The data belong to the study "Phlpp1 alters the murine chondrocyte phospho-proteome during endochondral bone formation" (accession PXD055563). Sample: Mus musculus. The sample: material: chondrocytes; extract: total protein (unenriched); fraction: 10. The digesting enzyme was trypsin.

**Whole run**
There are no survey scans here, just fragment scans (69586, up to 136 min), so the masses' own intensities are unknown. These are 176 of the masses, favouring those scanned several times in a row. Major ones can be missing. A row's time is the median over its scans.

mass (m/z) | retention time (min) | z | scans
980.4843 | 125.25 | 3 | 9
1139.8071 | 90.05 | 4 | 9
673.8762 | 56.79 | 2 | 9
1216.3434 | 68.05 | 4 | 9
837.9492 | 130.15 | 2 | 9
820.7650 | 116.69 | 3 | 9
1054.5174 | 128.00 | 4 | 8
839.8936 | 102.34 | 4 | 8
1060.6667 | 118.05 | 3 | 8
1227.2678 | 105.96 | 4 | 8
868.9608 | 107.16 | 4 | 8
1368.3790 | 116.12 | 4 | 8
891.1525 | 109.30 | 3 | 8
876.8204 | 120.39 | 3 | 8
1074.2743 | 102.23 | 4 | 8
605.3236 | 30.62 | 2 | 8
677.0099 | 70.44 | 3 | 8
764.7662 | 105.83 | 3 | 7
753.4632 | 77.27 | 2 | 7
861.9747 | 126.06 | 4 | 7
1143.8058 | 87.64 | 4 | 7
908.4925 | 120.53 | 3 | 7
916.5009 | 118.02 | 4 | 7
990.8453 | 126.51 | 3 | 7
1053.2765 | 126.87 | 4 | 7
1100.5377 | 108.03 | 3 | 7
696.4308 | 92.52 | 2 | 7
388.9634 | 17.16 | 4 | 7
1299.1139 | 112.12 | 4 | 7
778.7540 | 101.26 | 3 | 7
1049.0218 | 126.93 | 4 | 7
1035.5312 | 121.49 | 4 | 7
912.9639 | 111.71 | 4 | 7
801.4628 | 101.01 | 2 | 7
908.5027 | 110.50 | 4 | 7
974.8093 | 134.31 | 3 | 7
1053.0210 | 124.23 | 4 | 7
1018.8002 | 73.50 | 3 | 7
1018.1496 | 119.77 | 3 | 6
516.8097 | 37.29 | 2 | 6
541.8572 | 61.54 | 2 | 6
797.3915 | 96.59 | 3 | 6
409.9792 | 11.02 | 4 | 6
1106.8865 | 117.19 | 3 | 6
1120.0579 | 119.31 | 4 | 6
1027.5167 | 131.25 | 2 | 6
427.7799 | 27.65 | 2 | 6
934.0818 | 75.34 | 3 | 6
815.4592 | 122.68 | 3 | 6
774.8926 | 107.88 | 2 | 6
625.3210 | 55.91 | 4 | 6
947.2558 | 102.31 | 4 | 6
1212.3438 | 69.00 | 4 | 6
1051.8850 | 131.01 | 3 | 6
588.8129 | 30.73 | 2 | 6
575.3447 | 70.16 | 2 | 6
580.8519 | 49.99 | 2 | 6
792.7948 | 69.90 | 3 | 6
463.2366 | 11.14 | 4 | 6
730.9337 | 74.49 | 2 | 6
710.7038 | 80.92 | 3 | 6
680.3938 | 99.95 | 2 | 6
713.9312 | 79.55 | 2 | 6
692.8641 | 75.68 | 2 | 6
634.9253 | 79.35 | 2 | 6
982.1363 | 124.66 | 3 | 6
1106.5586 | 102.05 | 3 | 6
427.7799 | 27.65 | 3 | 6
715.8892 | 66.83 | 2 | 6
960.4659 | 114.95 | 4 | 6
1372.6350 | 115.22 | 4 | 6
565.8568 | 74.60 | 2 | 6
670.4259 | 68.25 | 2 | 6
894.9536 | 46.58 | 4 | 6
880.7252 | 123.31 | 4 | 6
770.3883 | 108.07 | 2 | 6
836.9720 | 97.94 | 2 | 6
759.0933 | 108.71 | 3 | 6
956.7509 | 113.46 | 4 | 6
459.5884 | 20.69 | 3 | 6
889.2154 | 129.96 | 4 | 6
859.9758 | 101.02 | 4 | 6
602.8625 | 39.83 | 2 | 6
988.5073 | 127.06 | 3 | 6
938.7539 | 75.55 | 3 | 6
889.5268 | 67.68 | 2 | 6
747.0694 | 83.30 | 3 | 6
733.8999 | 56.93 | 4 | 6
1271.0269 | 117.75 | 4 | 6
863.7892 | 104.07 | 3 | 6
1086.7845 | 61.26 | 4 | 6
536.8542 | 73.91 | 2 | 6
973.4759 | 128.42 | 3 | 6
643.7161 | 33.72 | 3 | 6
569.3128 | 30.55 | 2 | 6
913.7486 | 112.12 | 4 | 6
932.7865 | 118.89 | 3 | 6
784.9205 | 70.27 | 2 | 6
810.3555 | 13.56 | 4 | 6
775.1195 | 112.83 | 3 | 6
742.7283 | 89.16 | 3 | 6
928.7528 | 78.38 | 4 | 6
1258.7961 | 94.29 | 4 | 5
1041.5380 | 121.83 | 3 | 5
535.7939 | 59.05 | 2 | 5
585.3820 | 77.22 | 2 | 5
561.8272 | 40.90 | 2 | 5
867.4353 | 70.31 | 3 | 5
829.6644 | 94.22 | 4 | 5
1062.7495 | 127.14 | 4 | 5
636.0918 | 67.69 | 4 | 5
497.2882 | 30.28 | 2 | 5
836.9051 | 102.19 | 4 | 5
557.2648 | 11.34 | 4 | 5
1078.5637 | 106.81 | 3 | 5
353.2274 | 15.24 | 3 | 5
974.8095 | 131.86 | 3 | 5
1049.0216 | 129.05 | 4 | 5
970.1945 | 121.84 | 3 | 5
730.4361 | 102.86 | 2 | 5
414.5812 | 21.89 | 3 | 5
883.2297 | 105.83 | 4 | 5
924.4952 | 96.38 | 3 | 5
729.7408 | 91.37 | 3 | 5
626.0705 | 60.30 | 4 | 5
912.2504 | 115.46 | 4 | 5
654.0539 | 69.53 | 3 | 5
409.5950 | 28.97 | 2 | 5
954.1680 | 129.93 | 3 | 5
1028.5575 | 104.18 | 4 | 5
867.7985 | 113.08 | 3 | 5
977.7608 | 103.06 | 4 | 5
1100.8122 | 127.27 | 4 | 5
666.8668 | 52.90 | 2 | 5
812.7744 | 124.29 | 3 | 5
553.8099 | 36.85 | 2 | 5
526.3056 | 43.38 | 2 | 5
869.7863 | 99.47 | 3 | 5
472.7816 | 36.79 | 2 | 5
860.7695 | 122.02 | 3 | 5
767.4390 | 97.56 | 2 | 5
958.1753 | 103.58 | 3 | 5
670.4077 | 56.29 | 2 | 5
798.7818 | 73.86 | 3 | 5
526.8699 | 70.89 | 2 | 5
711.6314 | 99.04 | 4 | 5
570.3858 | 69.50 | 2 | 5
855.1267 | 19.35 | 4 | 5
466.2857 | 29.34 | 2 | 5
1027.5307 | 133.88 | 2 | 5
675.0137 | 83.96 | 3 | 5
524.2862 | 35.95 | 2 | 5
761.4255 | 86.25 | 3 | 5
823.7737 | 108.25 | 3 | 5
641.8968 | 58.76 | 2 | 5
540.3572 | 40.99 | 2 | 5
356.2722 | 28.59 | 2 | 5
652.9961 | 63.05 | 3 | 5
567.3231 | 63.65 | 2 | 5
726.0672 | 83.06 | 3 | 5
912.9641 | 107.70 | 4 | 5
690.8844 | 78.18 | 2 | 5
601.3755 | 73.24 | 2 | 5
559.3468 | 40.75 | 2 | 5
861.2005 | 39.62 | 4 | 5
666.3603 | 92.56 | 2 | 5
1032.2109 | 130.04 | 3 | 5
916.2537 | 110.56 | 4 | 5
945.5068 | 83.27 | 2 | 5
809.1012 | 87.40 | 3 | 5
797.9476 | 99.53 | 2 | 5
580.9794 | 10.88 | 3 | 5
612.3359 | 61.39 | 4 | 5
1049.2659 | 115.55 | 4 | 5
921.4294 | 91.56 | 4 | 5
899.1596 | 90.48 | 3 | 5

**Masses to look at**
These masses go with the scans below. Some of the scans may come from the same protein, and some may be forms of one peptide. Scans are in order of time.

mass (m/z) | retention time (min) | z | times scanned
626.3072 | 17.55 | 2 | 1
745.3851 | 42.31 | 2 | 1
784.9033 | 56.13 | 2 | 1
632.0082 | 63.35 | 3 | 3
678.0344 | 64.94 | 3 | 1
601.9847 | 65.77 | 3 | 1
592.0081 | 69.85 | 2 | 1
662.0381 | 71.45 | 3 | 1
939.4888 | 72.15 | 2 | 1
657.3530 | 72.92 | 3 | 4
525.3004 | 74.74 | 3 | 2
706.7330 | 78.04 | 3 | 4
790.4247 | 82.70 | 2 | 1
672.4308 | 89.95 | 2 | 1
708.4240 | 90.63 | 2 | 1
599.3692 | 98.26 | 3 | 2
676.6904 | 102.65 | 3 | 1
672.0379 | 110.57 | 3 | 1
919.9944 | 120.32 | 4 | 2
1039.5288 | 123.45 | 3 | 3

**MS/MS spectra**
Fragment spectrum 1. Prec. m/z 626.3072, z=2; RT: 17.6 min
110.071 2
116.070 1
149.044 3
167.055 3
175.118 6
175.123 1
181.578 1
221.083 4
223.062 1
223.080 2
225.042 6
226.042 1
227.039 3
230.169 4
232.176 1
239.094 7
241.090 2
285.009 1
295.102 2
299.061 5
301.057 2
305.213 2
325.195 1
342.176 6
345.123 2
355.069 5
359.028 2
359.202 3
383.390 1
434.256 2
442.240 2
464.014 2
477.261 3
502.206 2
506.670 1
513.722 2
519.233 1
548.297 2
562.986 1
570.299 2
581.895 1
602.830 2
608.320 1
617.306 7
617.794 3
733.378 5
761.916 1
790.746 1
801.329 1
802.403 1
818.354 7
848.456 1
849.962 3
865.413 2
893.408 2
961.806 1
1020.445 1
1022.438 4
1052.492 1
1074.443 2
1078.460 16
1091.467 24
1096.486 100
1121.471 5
Ranked matches: {"(+304.21)-ENGQC(+57.02)PSR": "98%"}
Protein: KN motif and ankyrin repeat domains 1 (Kank1, E9Q238)
Peak assignments: 818.354 -> y7; 175.118 -> y1; 342.176 -> y3-NH3; 733.378 -> b4; 359.202 -> y3; 617.794 -> p-NH3^2+; 893.408 -> b5; 865.413 -> a5; 548.297 -> b2; 502.206 -> y4-NH3; 305.213 -> tag ion; 434.256 -> b1; 801.329 -> y7-NH3; 519.233 -> y4

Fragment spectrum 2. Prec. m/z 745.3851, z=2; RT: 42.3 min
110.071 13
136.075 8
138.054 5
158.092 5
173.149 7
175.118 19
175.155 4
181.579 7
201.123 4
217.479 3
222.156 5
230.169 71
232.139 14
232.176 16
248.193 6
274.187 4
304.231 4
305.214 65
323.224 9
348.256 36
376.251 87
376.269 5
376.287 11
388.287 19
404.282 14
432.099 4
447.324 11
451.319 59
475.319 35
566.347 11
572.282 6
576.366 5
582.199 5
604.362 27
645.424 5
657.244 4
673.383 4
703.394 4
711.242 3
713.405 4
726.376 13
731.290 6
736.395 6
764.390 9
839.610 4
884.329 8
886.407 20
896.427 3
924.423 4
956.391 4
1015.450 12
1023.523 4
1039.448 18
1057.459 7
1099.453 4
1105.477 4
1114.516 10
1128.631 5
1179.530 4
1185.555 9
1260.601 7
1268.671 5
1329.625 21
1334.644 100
Ranked matches: {"(+304.21)-AVEC(+57.02)C(+57.02)DK(+304.21)": "99%"}
Protein: Peptidyl-prolyl cis-trans isomerase FKBP5 (Fkbp5, Q64378)
Peak assignments: 376.251 -> b1; 305.214 -> tag ion; 451.319 -> y1; 348.256 -> a1; 475.319 -> b2; 604.362 -> b3; 886.407 -> y4; 1039.448 -> b6; 726.376 -> y3; 1015.450 -> y5; 447.324 -> a2; 566.347 -> y2; 1114.516 -> y6; 764.390 -> b4; 736.395 -> a4; 576.366 -> a3; 924.423 -> b5; 896.427 -> a5

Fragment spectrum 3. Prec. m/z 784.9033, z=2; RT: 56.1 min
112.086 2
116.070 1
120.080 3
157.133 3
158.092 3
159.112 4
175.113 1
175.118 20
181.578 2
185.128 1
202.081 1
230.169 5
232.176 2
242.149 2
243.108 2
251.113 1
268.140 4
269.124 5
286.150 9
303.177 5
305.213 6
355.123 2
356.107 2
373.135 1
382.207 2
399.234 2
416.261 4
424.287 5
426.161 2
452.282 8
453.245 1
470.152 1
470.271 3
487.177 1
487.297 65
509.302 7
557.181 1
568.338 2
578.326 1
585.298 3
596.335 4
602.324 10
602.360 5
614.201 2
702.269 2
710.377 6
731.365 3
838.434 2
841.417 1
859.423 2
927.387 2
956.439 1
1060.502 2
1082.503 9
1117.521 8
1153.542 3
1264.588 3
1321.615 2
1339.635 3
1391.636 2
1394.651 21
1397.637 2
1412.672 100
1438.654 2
Ranked matches: {"(+304.21)-FGSNQEDALQR": "99%"}
Protein: RRP12-like protein (Rrp12, Q6P5B0)
Peak assignments: 487.297 -> y4; 175.118 -> y1; 602.324 -> y5; 286.150 -> y2-NH3; 1082.503 -> b7; 452.282 -> b1; 1117.521 -> y10; 509.302 -> b2; 710.377 -> b4; 305.213 -> tag ion; 424.287 -> a1; 303.177 -> y2; 416.261 -> y3; 596.335 -> b3; 1153.542 -> b8; 158.092 -> y1-NH3; 470.271 -> y4-NH3; 157.133 -> int AL-CO; 120.080 -> imm(F); 731.365 -> y6; 585.298 -> y5-NH3; 399.234 -> y3-NH3; 838.434 -> b5; 1060.502 -> y9; 859.423 -> y7; 242.149 -> int LQ; 112.086 -> imm(R-NH3); 355.123 -> int QED-H2O; 243.108 -> int NQ; 568.338 -> a3; 202.081 -> int SN; 185.128 -> int AL; 578.326 -> b3-H2O; 487.177 -> int NQED; 841.417 -> y7-H2O; 956.439 -> y8-NH3; 373.135 -> int QED

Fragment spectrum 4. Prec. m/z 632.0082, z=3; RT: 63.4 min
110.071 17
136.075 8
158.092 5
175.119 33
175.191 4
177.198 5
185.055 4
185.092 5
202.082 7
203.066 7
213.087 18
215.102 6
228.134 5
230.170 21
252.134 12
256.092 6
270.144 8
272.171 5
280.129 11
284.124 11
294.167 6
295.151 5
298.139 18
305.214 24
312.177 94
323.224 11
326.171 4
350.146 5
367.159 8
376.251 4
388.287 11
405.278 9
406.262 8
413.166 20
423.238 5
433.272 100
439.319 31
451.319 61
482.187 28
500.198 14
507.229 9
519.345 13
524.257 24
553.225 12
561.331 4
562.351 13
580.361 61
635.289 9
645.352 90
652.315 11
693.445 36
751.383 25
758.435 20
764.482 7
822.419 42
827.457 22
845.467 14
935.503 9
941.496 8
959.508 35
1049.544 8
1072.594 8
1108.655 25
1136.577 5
Ranked matches: {"(+304.21)-QPDLSNIAVQPDHR": "99%"}
Protein: Alpha-1,3-mannosyl-glycoprotein 2-beta-N-acetylglucosaminyltransferase (Mgat1, P27808)
Peak assignments: 433.272 -> b1; 312.177 -> y2; 645.352 -> b3; 822.419 -> y7; 959.508 -> b6; 175.119 -> y1; 751.383 -> y6; 305.214 -> tag ion; 524.257 -> y4; 827.457 -> b5-H2O; 758.435 -> b4; 213.087 -> int PD; 110.071 -> imm(H); 845.467 -> b5; 652.315 -> y5; 405.278 -> a1; 935.503 -> y8; 635.289 -> y5-NH3; 507.229 -> y4-NH3; 1072.594 -> b7; 941.496 -> b6-H2O; 1049.544 -> y9; 202.082 -> int SN; 294.167 -> y2-H2O; 185.092 -> int PD-CO; 1136.577 -> y10; 295.151 -> y2-NH3; 350.146 -> int PDH; 228.134 -> int NI; 158.092 -> y1-NH3; 326.171 -> int PDL

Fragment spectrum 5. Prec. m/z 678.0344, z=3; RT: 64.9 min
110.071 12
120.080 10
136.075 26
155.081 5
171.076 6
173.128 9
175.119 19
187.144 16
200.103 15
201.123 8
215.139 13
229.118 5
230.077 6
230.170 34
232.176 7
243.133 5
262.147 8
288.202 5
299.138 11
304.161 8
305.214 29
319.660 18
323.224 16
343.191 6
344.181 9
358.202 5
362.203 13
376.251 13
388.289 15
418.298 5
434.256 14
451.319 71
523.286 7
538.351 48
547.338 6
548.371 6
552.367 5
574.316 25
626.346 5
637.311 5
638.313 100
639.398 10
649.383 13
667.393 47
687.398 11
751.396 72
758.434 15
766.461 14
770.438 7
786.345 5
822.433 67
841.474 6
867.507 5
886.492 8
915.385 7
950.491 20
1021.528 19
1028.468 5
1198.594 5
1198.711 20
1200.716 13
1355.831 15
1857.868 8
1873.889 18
Ranked matches: {"(+304.21)-AM(+15.99)DLAQAGSTVESK(+304.21)": "99%"}
Protein: RRP12-like protein (Rrp12, Q6P5B0)
Peak assignments: 638.313 -> b3; 751.396 -> b4; 451.319 -> y1; 822.433 -> b5; 538.351 -> y2; 667.393 -> y3; 305.214 -> tag ion; 574.316 -> b3-CH4SO; 950.491 -> b6; 1021.528 -> b7; 200.103 -> int AQ; 758.434 -> b5-CH4SO; 766.461 -> y4; 434.256 -> y5^2+; 376.251 -> b1; 649.383 -> y3-H2O; 687.398 -> b4-CH4SO; 173.128 -> int TV-CO; 886.492 -> b6-CH4SO; 201.123 -> int TV; 523.286 -> b2; 867.507 -> y5; 229.118 -> int DL

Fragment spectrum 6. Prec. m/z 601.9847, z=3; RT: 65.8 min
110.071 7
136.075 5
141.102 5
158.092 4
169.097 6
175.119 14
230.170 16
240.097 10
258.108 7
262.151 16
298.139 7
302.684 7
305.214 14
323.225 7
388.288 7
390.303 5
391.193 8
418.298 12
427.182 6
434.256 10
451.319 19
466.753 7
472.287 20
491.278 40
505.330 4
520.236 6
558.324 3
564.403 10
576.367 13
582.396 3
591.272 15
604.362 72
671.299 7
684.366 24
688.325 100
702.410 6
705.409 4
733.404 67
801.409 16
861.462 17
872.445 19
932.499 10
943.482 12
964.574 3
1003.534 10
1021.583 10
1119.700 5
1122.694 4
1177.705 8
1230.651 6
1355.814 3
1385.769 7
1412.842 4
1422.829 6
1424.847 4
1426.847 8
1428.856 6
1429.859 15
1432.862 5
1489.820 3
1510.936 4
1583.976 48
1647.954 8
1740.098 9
Ranked matches: {"(+304.21)-EGLEQAALPAEESR": "99%"}
Protein: Thioredoxin-related transmembrane protein 4 (Tmx4, Q8C0L0)
Peak assignments: 688.325 -> y6; 604.362 -> b3; 733.404 -> b4; 491.278 -> b2; 872.445 -> y8; 861.462 -> b5; 262.151 -> y2; 801.409 -> y7; 591.272 -> y5; 305.214 -> tag ion; 175.119 -> y1; 576.367 -> a3; 943.482 -> y9; 932.499 -> b6; 1003.534 -> b7; 240.097 -> int EQ-H2O; 434.256 -> b1; 391.193 -> y3; 671.299 -> y6-NH3; 258.108 -> int EQ; 298.139 -> int PAE; 520.236 -> y4; 169.097 -> int PA; 427.182 -> int PAEE; 141.102 -> int PA-CO; 705.409 -> a4; 158.092 -> y1-NH3

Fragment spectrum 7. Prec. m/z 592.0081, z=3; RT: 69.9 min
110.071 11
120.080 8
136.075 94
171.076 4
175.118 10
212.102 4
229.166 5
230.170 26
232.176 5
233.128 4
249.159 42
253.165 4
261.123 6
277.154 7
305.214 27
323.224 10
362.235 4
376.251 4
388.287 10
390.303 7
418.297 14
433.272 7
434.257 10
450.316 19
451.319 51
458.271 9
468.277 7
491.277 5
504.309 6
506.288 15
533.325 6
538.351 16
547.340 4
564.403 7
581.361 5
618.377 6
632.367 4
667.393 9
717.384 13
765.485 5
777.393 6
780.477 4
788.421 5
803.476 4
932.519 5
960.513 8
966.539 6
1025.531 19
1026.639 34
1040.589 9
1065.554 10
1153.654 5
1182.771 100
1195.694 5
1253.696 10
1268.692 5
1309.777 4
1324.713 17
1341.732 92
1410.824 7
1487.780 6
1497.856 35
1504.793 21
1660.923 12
Ranked matches: {"LYSTIRPYLESK(+304.21)": "99%"}
Protein: RRP12-like protein (Rrp12, Q6P5B0)
Peak assignments: 136.075 -> imm(Y); 451.319 -> y1; 249.159 -> a2; 1497.856 -> y10; 305.214 -> tag ion; 538.351 -> y2; 1660.923 -> y11; 458.271 -> int STIR; 667.393 -> y3; 1040.589 -> y6; 277.154 -> b2; 1410.824 -> y9; 1309.777 -> y8; 780.477 -> y4

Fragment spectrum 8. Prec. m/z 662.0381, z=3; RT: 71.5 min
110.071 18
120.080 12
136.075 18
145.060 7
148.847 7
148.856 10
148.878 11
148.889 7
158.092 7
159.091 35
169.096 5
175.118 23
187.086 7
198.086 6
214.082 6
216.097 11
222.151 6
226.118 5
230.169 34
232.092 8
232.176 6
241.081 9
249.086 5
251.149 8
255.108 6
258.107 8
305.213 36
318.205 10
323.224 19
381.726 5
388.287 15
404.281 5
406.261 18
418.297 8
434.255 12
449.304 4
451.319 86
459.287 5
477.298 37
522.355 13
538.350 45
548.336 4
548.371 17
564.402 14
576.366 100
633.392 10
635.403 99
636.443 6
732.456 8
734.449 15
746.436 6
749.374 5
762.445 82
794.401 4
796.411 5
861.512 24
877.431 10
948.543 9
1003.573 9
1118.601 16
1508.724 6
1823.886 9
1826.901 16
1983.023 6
Ranked matches: {"(+304.21)-TAVWVSGSQEPSK(+304.21)": "99%"}
Protein: Endothelial protein C receptor (Procr, Q64695)
Peak assignments: 576.366 -> b3; 635.403 -> y3; 451.319 -> y1; 762.445 -> b4; 538.350 -> y2; 477.298 -> b2; 305.213 -> tag ion; 159.091 -> imm(W); 861.512 -> b5; 406.261 -> b1; 548.371 -> a3; 734.449 -> a4; 216.097 -> int SQ; 318.205 -> y3^2+; 948.543 -> b6; 232.092 -> int SGS; 258.107 -> int QE; 145.060 -> int SG; 214.082 -> int SGS-H2O; 746.436 -> y4-H2O; 198.086 -> int SQ-H2O; 459.287 -> b2-H2O; 449.304 -> a2

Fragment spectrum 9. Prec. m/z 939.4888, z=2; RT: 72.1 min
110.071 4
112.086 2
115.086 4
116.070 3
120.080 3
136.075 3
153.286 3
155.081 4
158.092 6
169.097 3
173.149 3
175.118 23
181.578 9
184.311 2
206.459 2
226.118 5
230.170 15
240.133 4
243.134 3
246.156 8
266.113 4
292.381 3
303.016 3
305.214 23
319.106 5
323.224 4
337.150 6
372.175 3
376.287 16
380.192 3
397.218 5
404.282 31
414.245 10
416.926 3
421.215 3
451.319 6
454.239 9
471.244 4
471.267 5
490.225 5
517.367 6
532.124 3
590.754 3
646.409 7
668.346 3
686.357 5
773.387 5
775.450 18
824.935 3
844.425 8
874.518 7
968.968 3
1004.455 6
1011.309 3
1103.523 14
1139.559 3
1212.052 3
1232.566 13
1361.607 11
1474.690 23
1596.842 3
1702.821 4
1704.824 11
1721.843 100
Ranked matches: {"(+304.21)-VLEEVC(+57.02)ASSQGPAAR": "99%"}
Protein: RRP12-like protein (Rrp12, Q6P5B0)
Peak assignments: 404.282 -> b1; 305.214 -> tag ion; 175.118 -> y1; 1474.690 -> y14; 775.450 -> b4; 376.287 -> a1; 1103.523 -> y11; 1232.566 -> y12; 1361.607 -> y13; 414.245 -> y4; 454.239 -> y5-NH3; 844.425 -> y9; 246.156 -> y2; 874.518 -> b5; 646.409 -> b3; 1004.455 -> y10; 517.367 -> b2; 158.092 -> y1-NH3; 471.267 -> y5; 226.118 -> int GPA; 397.218 -> y4-NH3; 686.357 -> y7; 773.387 -> y8; 319.106 -> int C(+57.02)AS; 155.081 -> int GP; 240.133 -> int PAA; 471.244 -> int LEEV; 243.134 -> int LE; 169.097 -> int PA; 372.175 -> int LEE; 668.346 -> y7-H2O; 112.086 -> imm(R-NH3)

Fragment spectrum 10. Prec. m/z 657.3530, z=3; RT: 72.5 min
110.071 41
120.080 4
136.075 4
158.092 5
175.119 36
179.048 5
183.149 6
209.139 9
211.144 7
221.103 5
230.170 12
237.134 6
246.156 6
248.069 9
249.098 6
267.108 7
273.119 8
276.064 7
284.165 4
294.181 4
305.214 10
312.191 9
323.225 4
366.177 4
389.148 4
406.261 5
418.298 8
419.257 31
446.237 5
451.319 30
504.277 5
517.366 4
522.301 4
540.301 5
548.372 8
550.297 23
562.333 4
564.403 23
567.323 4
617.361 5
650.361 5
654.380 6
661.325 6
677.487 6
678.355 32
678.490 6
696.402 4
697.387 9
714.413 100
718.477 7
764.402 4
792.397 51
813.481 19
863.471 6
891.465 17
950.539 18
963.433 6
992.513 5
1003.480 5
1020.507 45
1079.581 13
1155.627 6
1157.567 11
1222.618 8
Ranked matches: {"(+304.21)-NMQNVEHVPLTLDR": "99%"}
Protein: Proteasome subunit beta type-1 (Psmb1, O09061)
Peak assignments: 714.413 -> y6; 792.397 -> b4; 1020.507 -> b6; 110.071 -> imm(H); 175.119 -> y1; 678.355 -> b3; 419.257 -> b1; 550.297 -> b2; 813.481 -> y7; 950.539 -> y8; 891.465 -> b5; 1079.581 -> y9; 1157.567 -> b7; 305.214 -> tag ion; 697.387 -> y6-NH3; 209.139 -> int HV-CO; 312.191 -> int PLT; 273.119 -> y2-NH3; 267.108 -> int EH; 211.144 -> int PL; 183.149 -> int PL-CO; 661.325 -> b3-NH3; 863.471 -> a5; 249.098 -> int EH-H2O; 237.134 -> int HV; 158.092 -> y1-NH3; 540.301 -> int PLTLD; 992.513 -> a6; 617.361 -> y5; 650.361 -> a3; 504.277 -> y4; 1003.480 -> b6-NH3; 522.301 -> a2; 366.177 -> int VEH; 764.402 -> a4; 696.402 -> y6-H2O; 294.181 -> int PLT-H2O

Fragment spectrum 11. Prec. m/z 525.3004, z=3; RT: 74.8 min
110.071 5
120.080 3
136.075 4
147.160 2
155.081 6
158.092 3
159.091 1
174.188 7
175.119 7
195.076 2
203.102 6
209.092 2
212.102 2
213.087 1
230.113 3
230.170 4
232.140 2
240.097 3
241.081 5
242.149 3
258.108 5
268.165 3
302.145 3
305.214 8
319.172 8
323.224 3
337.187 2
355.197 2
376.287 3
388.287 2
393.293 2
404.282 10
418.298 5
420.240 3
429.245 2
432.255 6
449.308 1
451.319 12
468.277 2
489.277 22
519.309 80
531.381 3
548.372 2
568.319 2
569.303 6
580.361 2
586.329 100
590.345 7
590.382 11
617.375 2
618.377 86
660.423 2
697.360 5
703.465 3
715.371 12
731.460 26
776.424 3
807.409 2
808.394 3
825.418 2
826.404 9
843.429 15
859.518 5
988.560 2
Ranked matches: {"(+304.21)-VDVIQEPGLSGR": "99%"}
Protein: Thioredoxin-related transmembrane protein 4 (Tmx4, Q8C0L0)
Peak assignments: 586.329 -> y6; 618.377 -> b3; 519.309 -> b2; 731.460 -> b4; 489.277 -> y5; 843.429 -> y8; 715.371 -> y7; 590.382 -> a3; 404.282 -> b1; 826.404 -> y8-NH3; 305.214 -> tag ion; 319.172 -> y3; 175.119 -> y1; 569.303 -> y6-NH3; 155.081 -> int PG; 432.255 -> y4; 258.108 -> int QE; 859.518 -> b5; 697.360 -> y7-H2O; 302.145 -> y3-NH3; 703.465 -> a4; 158.092 -> y1-NH3; 268.165 -> int PGL; 240.097 -> int QE-H2O; 230.113 -> int QE-CO; 242.149 -> int IQ; 376.287 -> a1; 232.140 -> y2; 825.418 -> y8-H2O; 568.319 -> y6-H2O; 355.197 -> int PGLS; 988.560 -> b6

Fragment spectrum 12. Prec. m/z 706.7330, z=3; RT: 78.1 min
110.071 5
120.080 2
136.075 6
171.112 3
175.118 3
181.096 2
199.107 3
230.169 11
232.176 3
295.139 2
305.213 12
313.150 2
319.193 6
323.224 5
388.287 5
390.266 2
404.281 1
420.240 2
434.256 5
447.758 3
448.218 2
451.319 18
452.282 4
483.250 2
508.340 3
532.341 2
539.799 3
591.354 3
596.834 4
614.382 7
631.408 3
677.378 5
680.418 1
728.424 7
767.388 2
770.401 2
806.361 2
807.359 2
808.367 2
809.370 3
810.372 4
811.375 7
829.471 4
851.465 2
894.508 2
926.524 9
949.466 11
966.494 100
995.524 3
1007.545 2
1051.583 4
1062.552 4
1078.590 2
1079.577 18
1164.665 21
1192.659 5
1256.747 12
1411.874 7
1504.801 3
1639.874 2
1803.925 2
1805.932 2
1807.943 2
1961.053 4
Ranked matches: {"(+304.21)-FRNEDIIPTNYK(+304.21)": "99%"}
Protein: Peroxisomal membrane protein PMP34 (Slc25a17, O70579)
Peak assignments: 966.494 -> b5; 1164.665 -> a7; 451.319 -> y1; 1079.577 -> b6; 305.213 -> tag ion; 949.466 -> b5-NH3; 926.524 -> y5; 614.382 -> y2; 728.424 -> y3; 136.075 -> imm(Y); 1192.659 -> b7; 829.471 -> y4; 452.282 -> b1; 596.834 -> b7^2+; 1051.583 -> a6; 1062.552 -> b6-NH3; 171.112 -> int PT-CO; 1504.801 -> b10; 199.107 -> int PT; 591.354 -> b2-NH3; 120.080 -> imm(F); 313.150 -> int PTN; 295.139 -> int PTN-H2O; 851.465 -> b4; 181.096 -> int PT-H2O

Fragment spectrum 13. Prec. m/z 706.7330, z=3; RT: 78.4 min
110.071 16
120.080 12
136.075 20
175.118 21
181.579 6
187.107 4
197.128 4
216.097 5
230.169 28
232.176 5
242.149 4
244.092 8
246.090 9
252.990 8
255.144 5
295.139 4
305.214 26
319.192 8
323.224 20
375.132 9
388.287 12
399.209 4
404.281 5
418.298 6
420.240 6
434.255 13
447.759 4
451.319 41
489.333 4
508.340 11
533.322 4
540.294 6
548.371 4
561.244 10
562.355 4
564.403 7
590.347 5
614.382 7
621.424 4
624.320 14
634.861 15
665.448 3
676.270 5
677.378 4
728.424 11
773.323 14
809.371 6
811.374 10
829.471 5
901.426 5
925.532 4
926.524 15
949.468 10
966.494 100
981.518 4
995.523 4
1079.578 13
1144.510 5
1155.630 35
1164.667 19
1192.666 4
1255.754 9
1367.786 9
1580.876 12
The same precursor as scan 12 and at about the same time. Recurring here: scan 12's b5, b6, b7, y1, y2, y3, y4 and y5.
Ranked matches: {"(+304.21)-FRNEDIIPTNYK(+304.21)": "99%"}
Protein: Peroxisomal membrane protein PMP34 (Slc25a17, O70579)
Peak assignments: 966.494 -> b5; 451.319 -> y1; 305.214 -> tag ion; 136.075 -> imm(Y); 1164.667 -> a7; 926.524 -> y5; 1079.578 -> b6; 120.080 -> imm(F); 728.424 -> y3; 949.468 -> b5-NH3; 614.382 -> y2; 540.294 -> b6^2+; 829.471 -> y4; 1192.666 -> b7

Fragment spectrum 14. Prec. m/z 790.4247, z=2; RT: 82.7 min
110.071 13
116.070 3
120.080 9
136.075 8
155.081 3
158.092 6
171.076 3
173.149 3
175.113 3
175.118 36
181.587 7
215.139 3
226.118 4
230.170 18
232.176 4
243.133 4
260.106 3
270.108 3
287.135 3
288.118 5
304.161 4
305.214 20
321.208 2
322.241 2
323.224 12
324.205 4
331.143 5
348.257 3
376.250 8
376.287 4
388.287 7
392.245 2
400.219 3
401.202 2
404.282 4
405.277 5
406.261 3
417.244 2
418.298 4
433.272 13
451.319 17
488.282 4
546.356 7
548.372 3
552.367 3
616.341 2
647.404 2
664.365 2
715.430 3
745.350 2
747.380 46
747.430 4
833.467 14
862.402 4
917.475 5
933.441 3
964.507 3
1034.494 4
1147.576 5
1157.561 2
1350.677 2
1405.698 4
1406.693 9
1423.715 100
Ranked matches: {"(+304.21)-QLTADMQALER": "99%"}
Protein: KN motif and ankyrin repeat domains 1 (Kank1, E9Q238)
Peak assignments: 747.380 -> y6; 175.118 -> y1; 305.214 -> tag ion; 833.467 -> b5; 433.272 -> b1; 546.356 -> b2; 158.092 -> y1-NH3; 1147.576 -> y10; 288.118 -> int TAD; 405.277 -> a1; 331.143 -> int MQA; 304.161 -> y2; 1034.494 -> y9; 488.282 -> y4; 862.402 -> y7; 270.108 -> int TAD-H2O; 400.219 -> y3-NH3; 933.441 -> y8; 287.135 -> y2-NH3; 964.507 -> b6; 647.404 -> b3; 616.341 -> y5; 417.244 -> y3; 401.202 -> int LTAD

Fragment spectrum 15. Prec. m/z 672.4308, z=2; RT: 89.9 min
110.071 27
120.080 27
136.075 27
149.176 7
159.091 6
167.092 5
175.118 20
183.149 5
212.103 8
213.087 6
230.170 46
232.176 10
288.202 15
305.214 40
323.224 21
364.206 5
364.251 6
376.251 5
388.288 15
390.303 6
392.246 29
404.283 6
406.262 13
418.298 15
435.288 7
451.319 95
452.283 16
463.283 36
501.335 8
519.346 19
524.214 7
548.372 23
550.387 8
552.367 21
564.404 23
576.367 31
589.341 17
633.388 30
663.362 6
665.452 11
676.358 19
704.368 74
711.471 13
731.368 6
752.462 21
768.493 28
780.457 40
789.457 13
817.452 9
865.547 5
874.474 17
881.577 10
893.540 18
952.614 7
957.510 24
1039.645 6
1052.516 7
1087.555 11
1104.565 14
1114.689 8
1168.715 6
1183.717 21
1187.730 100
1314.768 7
Ranked matches: {"(+304.21)-SALGFIK(+304.21)": "95%"}
Protein: RRP12-like protein (Rrp12, Q6P5B0) (or a close relative)
Peak assignments: 451.319 -> y1; 780.457 -> b5; 305.214 -> tag ion; 463.283 -> b2; 576.367 -> b3; 633.388 -> b4; 392.246 -> b1; 768.493 -> y4; 120.080 -> imm(F); 548.372 -> a3; 564.404 -> y2; 752.462 -> a5; 893.540 -> b6; 711.471 -> y3; 881.577 -> y5; 435.288 -> a2; 952.614 -> y6; 364.251 -> a1; 865.547 -> a6

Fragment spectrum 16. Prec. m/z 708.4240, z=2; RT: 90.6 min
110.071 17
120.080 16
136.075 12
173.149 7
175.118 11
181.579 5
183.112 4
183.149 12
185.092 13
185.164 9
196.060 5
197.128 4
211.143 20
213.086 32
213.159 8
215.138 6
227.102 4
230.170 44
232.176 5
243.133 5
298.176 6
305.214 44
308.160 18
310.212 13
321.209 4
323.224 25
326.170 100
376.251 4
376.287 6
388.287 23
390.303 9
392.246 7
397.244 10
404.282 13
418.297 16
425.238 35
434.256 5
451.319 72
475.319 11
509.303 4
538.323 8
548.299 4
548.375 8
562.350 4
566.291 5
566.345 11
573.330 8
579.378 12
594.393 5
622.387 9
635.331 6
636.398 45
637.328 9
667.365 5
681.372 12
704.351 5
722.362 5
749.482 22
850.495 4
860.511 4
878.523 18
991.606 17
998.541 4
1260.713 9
Ranked matches: {"DPLVIELGQK(+304.21)": "99%"}
Protein: Peptidyl-prolyl cis-trans isomerase FKBP11 (Fkbp11, Q9D1M7)
Peak assignments: 326.170 -> b3; 451.319 -> y1; 636.398 -> y3; 305.214 -> tag ion; 425.238 -> b4; 213.086 -> b2; 749.482 -> y4; 211.143 -> int PL; 878.523 -> y5; 308.160 -> b3-H2O; 991.606 -> y6; 310.212 -> int PLV; 185.092 -> a2; 579.378 -> y2; 183.149 -> int PL-CO; 397.244 -> a4; 185.164 -> int LV-CO; 538.323 -> b5; 213.159 -> int LV; 298.176 -> a3; 215.138 -> int IE-CO; 667.365 -> b6; 243.133 -> int IE; 562.350 -> y2-NH3; 860.511 -> y5-H2O

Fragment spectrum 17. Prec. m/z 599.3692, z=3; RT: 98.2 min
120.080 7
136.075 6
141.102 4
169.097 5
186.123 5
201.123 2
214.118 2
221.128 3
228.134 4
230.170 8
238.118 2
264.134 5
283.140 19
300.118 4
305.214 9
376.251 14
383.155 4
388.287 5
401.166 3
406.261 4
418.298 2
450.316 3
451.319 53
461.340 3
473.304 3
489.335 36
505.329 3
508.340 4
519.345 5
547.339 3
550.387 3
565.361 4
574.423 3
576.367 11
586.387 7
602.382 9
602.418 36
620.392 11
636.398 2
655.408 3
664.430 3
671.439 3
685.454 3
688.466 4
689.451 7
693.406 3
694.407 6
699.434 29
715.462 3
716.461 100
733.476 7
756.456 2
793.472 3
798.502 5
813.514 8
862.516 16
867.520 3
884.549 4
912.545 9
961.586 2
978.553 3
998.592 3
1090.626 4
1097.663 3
Ranked matches: {"(+304.21)-ALINPANVTFK(+304.21)": "99%"}
Protein: Acyl-protein thioesterase 1 (Lypla1, P97823)
Peak assignments: 716.461 -> b4; 451.319 -> y1; 602.418 -> b3; 489.335 -> b2; 699.434 -> y3; 283.140 -> int NPA; 376.251 -> b1; 305.214 -> tag ion; 912.545 -> y5; 813.514 -> b5; 120.080 -> imm(F); 798.502 -> y4; 169.097 -> int PA; 186.123 -> int NV-CO; 884.549 -> b6; 228.134 -> int IN; 141.102 -> int PA-CO; 688.466 -> a4; 867.520 -> b6-NH3; 574.423 -> a3; 461.340 -> a2; 998.592 -> b7; 1097.663 -> b8; 201.123 -> int VT; 214.118 -> int NV

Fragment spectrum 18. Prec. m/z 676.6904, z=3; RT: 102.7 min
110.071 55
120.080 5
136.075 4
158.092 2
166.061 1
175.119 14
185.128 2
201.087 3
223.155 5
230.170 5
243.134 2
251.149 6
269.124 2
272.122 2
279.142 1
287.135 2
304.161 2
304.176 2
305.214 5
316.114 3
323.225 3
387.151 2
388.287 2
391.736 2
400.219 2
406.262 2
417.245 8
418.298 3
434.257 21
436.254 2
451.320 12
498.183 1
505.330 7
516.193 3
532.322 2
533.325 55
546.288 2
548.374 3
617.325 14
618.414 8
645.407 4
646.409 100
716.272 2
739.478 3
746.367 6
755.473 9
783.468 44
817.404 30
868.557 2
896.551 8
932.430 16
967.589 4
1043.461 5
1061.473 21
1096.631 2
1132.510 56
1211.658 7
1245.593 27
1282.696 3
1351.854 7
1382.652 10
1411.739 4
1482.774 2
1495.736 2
Ranked matches: {"(+304.21)-EVIHLAEDAEAELER": "99%"}
Protein: Alpha-1,3-mannosyl-glycoprotein 2-beta-N-acetylglucosaminyltransferase (Mgat1, P27808)
Peak assignments: 646.409 -> b3; 1132.510 -> y10; 533.325 -> b2; 110.071 -> imm(H); 783.468 -> b4; 817.404 -> y7; 1245.593 -> y11; 1061.473 -> y9; 434.257 -> b1; 932.430 -> y8; 617.325 -> y5; 175.119 -> y1; 1382.652 -> y12; 755.473 -> a4; 618.414 -> a3; 417.245 -> y3; 896.551 -> b5; 1211.658 -> b8; 505.330 -> a2; 251.149 -> int IH; 746.367 -> y6; 223.155 -> int IH-CO; 1043.461 -> y9-H2O; 305.214 -> tag ion; 967.589 -> b6; 1411.739 -> b10; 201.087 -> int AE; 316.114 -> int AED; 1282.696 -> b9; 400.219 -> y3-NH3; 387.151 -> int AEDA; 406.262 -> a1; 287.135 -> y2-NH3; 546.288 -> y4; 1096.631 -> b7; 304.161 -> y2; 1495.736 -> y13; 243.134 -> int EL; 185.128 -> int LA; 158.092 -> y1-NH3; 272.122 -> int AEA; 868.557 -> a5; 1482.774 -> b11

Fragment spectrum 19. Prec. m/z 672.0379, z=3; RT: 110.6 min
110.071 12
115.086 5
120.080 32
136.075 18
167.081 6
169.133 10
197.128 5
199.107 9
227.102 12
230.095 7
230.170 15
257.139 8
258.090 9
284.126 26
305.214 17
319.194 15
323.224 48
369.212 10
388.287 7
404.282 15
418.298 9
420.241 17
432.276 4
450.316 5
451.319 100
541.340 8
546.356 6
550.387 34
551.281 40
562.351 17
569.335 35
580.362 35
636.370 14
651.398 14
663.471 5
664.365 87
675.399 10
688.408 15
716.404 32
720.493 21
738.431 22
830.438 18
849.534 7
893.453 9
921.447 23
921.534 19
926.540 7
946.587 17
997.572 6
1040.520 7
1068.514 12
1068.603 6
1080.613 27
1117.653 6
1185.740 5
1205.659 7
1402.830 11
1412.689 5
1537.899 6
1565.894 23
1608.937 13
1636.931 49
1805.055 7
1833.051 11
Ranked matches: {"(+304.21)-DMLPC(+57.02)FPEGLVK(+304.21)": "99%"}
Protein: RRP12-like protein (Rrp12, Q6P5B0)
Peak assignments: 451.319 -> y1; 664.365 -> b3; 551.281 -> b2; 550.387 -> y2; 120.080 -> imm(F); 284.126 -> int PEG; 921.447 -> b5; 720.493 -> y4; 420.241 -> b1; 946.587 -> y6; 305.214 -> tag ion; 636.370 -> a3; 1068.514 -> b6; 893.453 -> a5; 1040.520 -> a6; 849.534 -> y5; 663.471 -> y3

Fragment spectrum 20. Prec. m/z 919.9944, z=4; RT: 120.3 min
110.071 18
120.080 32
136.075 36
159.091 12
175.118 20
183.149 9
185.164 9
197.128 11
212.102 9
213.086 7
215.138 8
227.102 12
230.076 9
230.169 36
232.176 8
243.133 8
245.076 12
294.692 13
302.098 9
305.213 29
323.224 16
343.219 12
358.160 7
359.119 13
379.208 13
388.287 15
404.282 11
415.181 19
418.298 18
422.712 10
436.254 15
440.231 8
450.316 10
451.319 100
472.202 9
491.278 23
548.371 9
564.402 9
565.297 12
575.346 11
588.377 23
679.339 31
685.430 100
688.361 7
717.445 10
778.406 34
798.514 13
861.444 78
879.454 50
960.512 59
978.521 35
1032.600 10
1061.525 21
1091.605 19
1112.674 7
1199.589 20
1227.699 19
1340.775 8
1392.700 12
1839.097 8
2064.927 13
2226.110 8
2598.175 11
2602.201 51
Ranked matches: {"(+304.21)-MENVTVLGEDVIVNDELYLNGASVLPHK(+304.21)": "90%"}
Protein: Mannose-1-phosphate guanylyltransferase catalytic subunit beta (Gmppb, Q8BTZ7)
Peak assignments: 451.319 -> y1; 685.430 -> y3; 861.444 -> b5-H2O; 960.512 -> b6-H2O; 879.454 -> b5; 136.075 -> imm(Y); 978.521 -> b6; 778.406 -> b4; 679.339 -> b3; 305.213 -> tag ion; 588.377 -> y2; 415.181 -> int LGED; 1091.605 -> b7; 110.071 -> imm(H); 436.254 -> b1; 294.692 -> y2^2+; 798.514 -> y4; 359.119 -> int NDE; 1392.700 -> b10; 245.076 -> int ED; 565.297 -> b2; 343.219 -> y3^2+; 230.076 -> int ND; 302.098 -> int GED; 472.202 -> int NDEL; 243.133 -> int EL; 215.138 -> int EL-CO; 358.160 -> int DEL; 1112.674 -> y8

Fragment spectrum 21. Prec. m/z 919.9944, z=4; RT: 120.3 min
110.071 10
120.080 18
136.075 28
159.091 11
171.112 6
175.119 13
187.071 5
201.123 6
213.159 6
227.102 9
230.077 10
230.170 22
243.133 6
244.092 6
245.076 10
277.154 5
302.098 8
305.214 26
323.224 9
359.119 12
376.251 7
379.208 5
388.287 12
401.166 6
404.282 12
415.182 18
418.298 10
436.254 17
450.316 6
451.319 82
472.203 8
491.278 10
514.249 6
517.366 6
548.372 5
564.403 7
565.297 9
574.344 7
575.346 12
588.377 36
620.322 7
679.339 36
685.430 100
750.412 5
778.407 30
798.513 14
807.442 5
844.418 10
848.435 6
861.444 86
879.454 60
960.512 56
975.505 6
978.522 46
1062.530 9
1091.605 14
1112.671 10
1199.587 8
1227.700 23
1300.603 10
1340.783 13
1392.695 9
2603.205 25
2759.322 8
The same precursor as scan 20 and at about the same time. Shared peaks include scan 20's b6, b7, b10, y1, y2, y3, y4 and y8.
Ranked matches: {"(+304.21)-MENVTVLGEDVIVNDELYLNGASVLPHK(+304.21)": "90%"}
Protein: Mannose-1-phosphate guanylyltransferase catalytic subunit beta (Gmppb, Q8BTZ7)
Peak assignments: 685.430 -> y3; 861.444 -> b5-H2O; 451.319 -> y1; 879.454 -> b5; 960.512 -> b6-H2O; 978.522 -> b6; 588.377 -> y2; 679.339 -> b3; 778.407 -> b4; 136.075 -> imm(Y); 305.214 -> tag ion; 415.182 -> int LGED; 436.254 -> b1; 798.513 -> y4; 1091.605 -> b7; 359.119 -> int NDE; 245.076 -> int ED; 110.071 -> imm(H); 1112.671 -> y8; 230.077 -> int ND; 565.297 -> b2; 1392.695 -> b10; 302.098 -> int GED; 472.203 -> int NDEL; 171.112 -> int LG; 243.133 -> int EL; 201.123 -> int VT; 401.166 -> int GEDV; 244.092 -> int EN; 213.159 -> int VL; 750.412 -> a4; 187.071 -> int GE; 277.154 -> int LY

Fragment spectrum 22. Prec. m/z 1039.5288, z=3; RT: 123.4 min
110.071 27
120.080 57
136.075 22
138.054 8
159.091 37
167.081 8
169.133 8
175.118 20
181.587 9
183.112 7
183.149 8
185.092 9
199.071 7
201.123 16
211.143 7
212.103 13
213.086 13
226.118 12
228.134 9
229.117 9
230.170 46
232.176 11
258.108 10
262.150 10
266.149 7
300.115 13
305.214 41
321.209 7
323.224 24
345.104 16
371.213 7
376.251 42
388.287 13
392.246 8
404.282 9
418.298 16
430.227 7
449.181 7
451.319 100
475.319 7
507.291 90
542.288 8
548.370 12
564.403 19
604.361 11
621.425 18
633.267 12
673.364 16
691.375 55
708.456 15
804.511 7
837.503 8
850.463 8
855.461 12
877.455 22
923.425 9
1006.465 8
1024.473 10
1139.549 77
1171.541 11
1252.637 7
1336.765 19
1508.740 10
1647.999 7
Ranked matches: {"(+304.21)-AMPSWFDIVGLSPDSQEDESGIK(+304.21)": "99%"}
Protein: Acyl-protein thioesterase 1 (Lypla1, P97823)
Peak assignments: 451.319 -> y1; 507.291 -> b2; 1139.549 -> b7; 120.080 -> imm(F); 691.375 -> b4; 376.251 -> b1; 305.214 -> tag ion; 159.091 -> imm(W); 877.455 -> b5; 564.403 -> y2; 621.425 -> y3; 673.364 -> b4-H2O; 201.123 -> int LS; 708.456 -> y4; 213.086 -> int PD; 633.267 -> int PSWFD; 1508.740 -> y11; 258.108 -> int QE; 185.092 -> int PS; 229.117 -> int DI; 837.503 -> y5; 167.081 -> int PS-H2O; 1252.637 -> b8; 183.112 -> int LS-H2O; 449.181 -> int WFD

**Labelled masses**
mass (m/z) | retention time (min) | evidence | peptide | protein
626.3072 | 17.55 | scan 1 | (+304.21)-ENGQC(+57.02)PSR | Kank1
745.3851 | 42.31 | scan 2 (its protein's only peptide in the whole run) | (+304.21)-AVEC(+57.02)C(+57.02)DK(+304.21) | Fkbp5 (rests on one peptide)
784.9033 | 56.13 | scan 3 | (+304.21)-FGSNQEDALQR | Rrp12
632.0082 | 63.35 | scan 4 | (+304.21)-QPDLSNIAVQPDHR | Mgat1
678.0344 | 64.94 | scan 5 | (+304.21)-AM(+15.99)DLAQAGSTVESK(+304.21) | Rrp12
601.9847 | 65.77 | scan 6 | (+304.21)-EGLEQAALPAEESR | Tmx4
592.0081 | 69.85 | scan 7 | LYSTIRPYLESK(+304.21) | Rrp12
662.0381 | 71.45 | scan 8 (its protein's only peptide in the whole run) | (+304.21)-TAVWVSGSQEPSK(+304.21) | Procr (rests on one peptide)
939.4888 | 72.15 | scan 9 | (+304.21)-VLEEVC(+57.02)ASSQGPAAR | Rrp12
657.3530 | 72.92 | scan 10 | (+304.21)-NMQNVEHVPLTLDR | Psmb1
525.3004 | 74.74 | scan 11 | (+304.21)-VDVIQEPGLSGR | Tmx4
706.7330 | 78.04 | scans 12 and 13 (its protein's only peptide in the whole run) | (+304.21)-FRNEDIIPTNYK(+304.21) | Slc25a17 (rests on one peptide)
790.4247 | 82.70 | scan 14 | (+304.21)-QLTADMQALER | Kank1
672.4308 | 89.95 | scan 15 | (+304.21)-SALGFIK(+304.21) | Rrp12 (or a close relative)
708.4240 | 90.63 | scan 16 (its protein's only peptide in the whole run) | DPLVIELGQK(+304.21) | Fkbp11 (rests on one peptide)
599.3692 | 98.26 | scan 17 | (+304.21)-ALINPANVTFK(+304.21) | Lypla1
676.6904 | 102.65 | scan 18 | (+304.21)-EVIHLAEDAEAELER | Mgat1
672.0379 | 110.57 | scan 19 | (+304.21)-DMLPC(+57.02)FPEGLVK(+304.21) | Rrp12
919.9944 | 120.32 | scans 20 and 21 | (+304.21)-MENVTVLGEDVIVNDELYLNGASVLPHK(+304.21) | Gmppb
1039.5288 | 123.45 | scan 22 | (+304.21)-AMPSWFDIVGLSPDSQEDESGIK(+304.21) | Lypla1

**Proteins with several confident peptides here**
- Scans 1 and 14: 2 peptides of KN motif and ankyrin repeat domains 1 (Kank1, E9Q238). These scans cover residues 369-379 and 394-401 of its 1360 residues.
- Scans 3, 5, 7, 9, 15 and 19: 6 peptides of RRP12-like protein (Rrp12, Q6P5B0). These scans cover residues 314-325, 601-614, 773-784, 795-809, 892-902 and 962-968 of its 1295 residues. 1 of the peptides could also come from a close relative.
- Scans 4 and 18: 2 peptides of Alpha-1,3-mannosyl-glycoprotein 2-beta-N-acetylglucosaminyltransferase (Mgat1, P27808). These scans cover residues 53-67 and 166-179 of its 447 residues.
- Scans 6 and 11: 2 peptides of Thioredoxin-related transmembrane protein 4 (Tmx4, Q8C0L0). These scans cover residues 21-34 and 87-98 of its 335 residues.
- Scans 17 and 22: 2 peptides of Acyl-protein thioesterase 1 (Lypla1, P97823). These scans cover residues 68-90 and 191-201 of its 230 residues.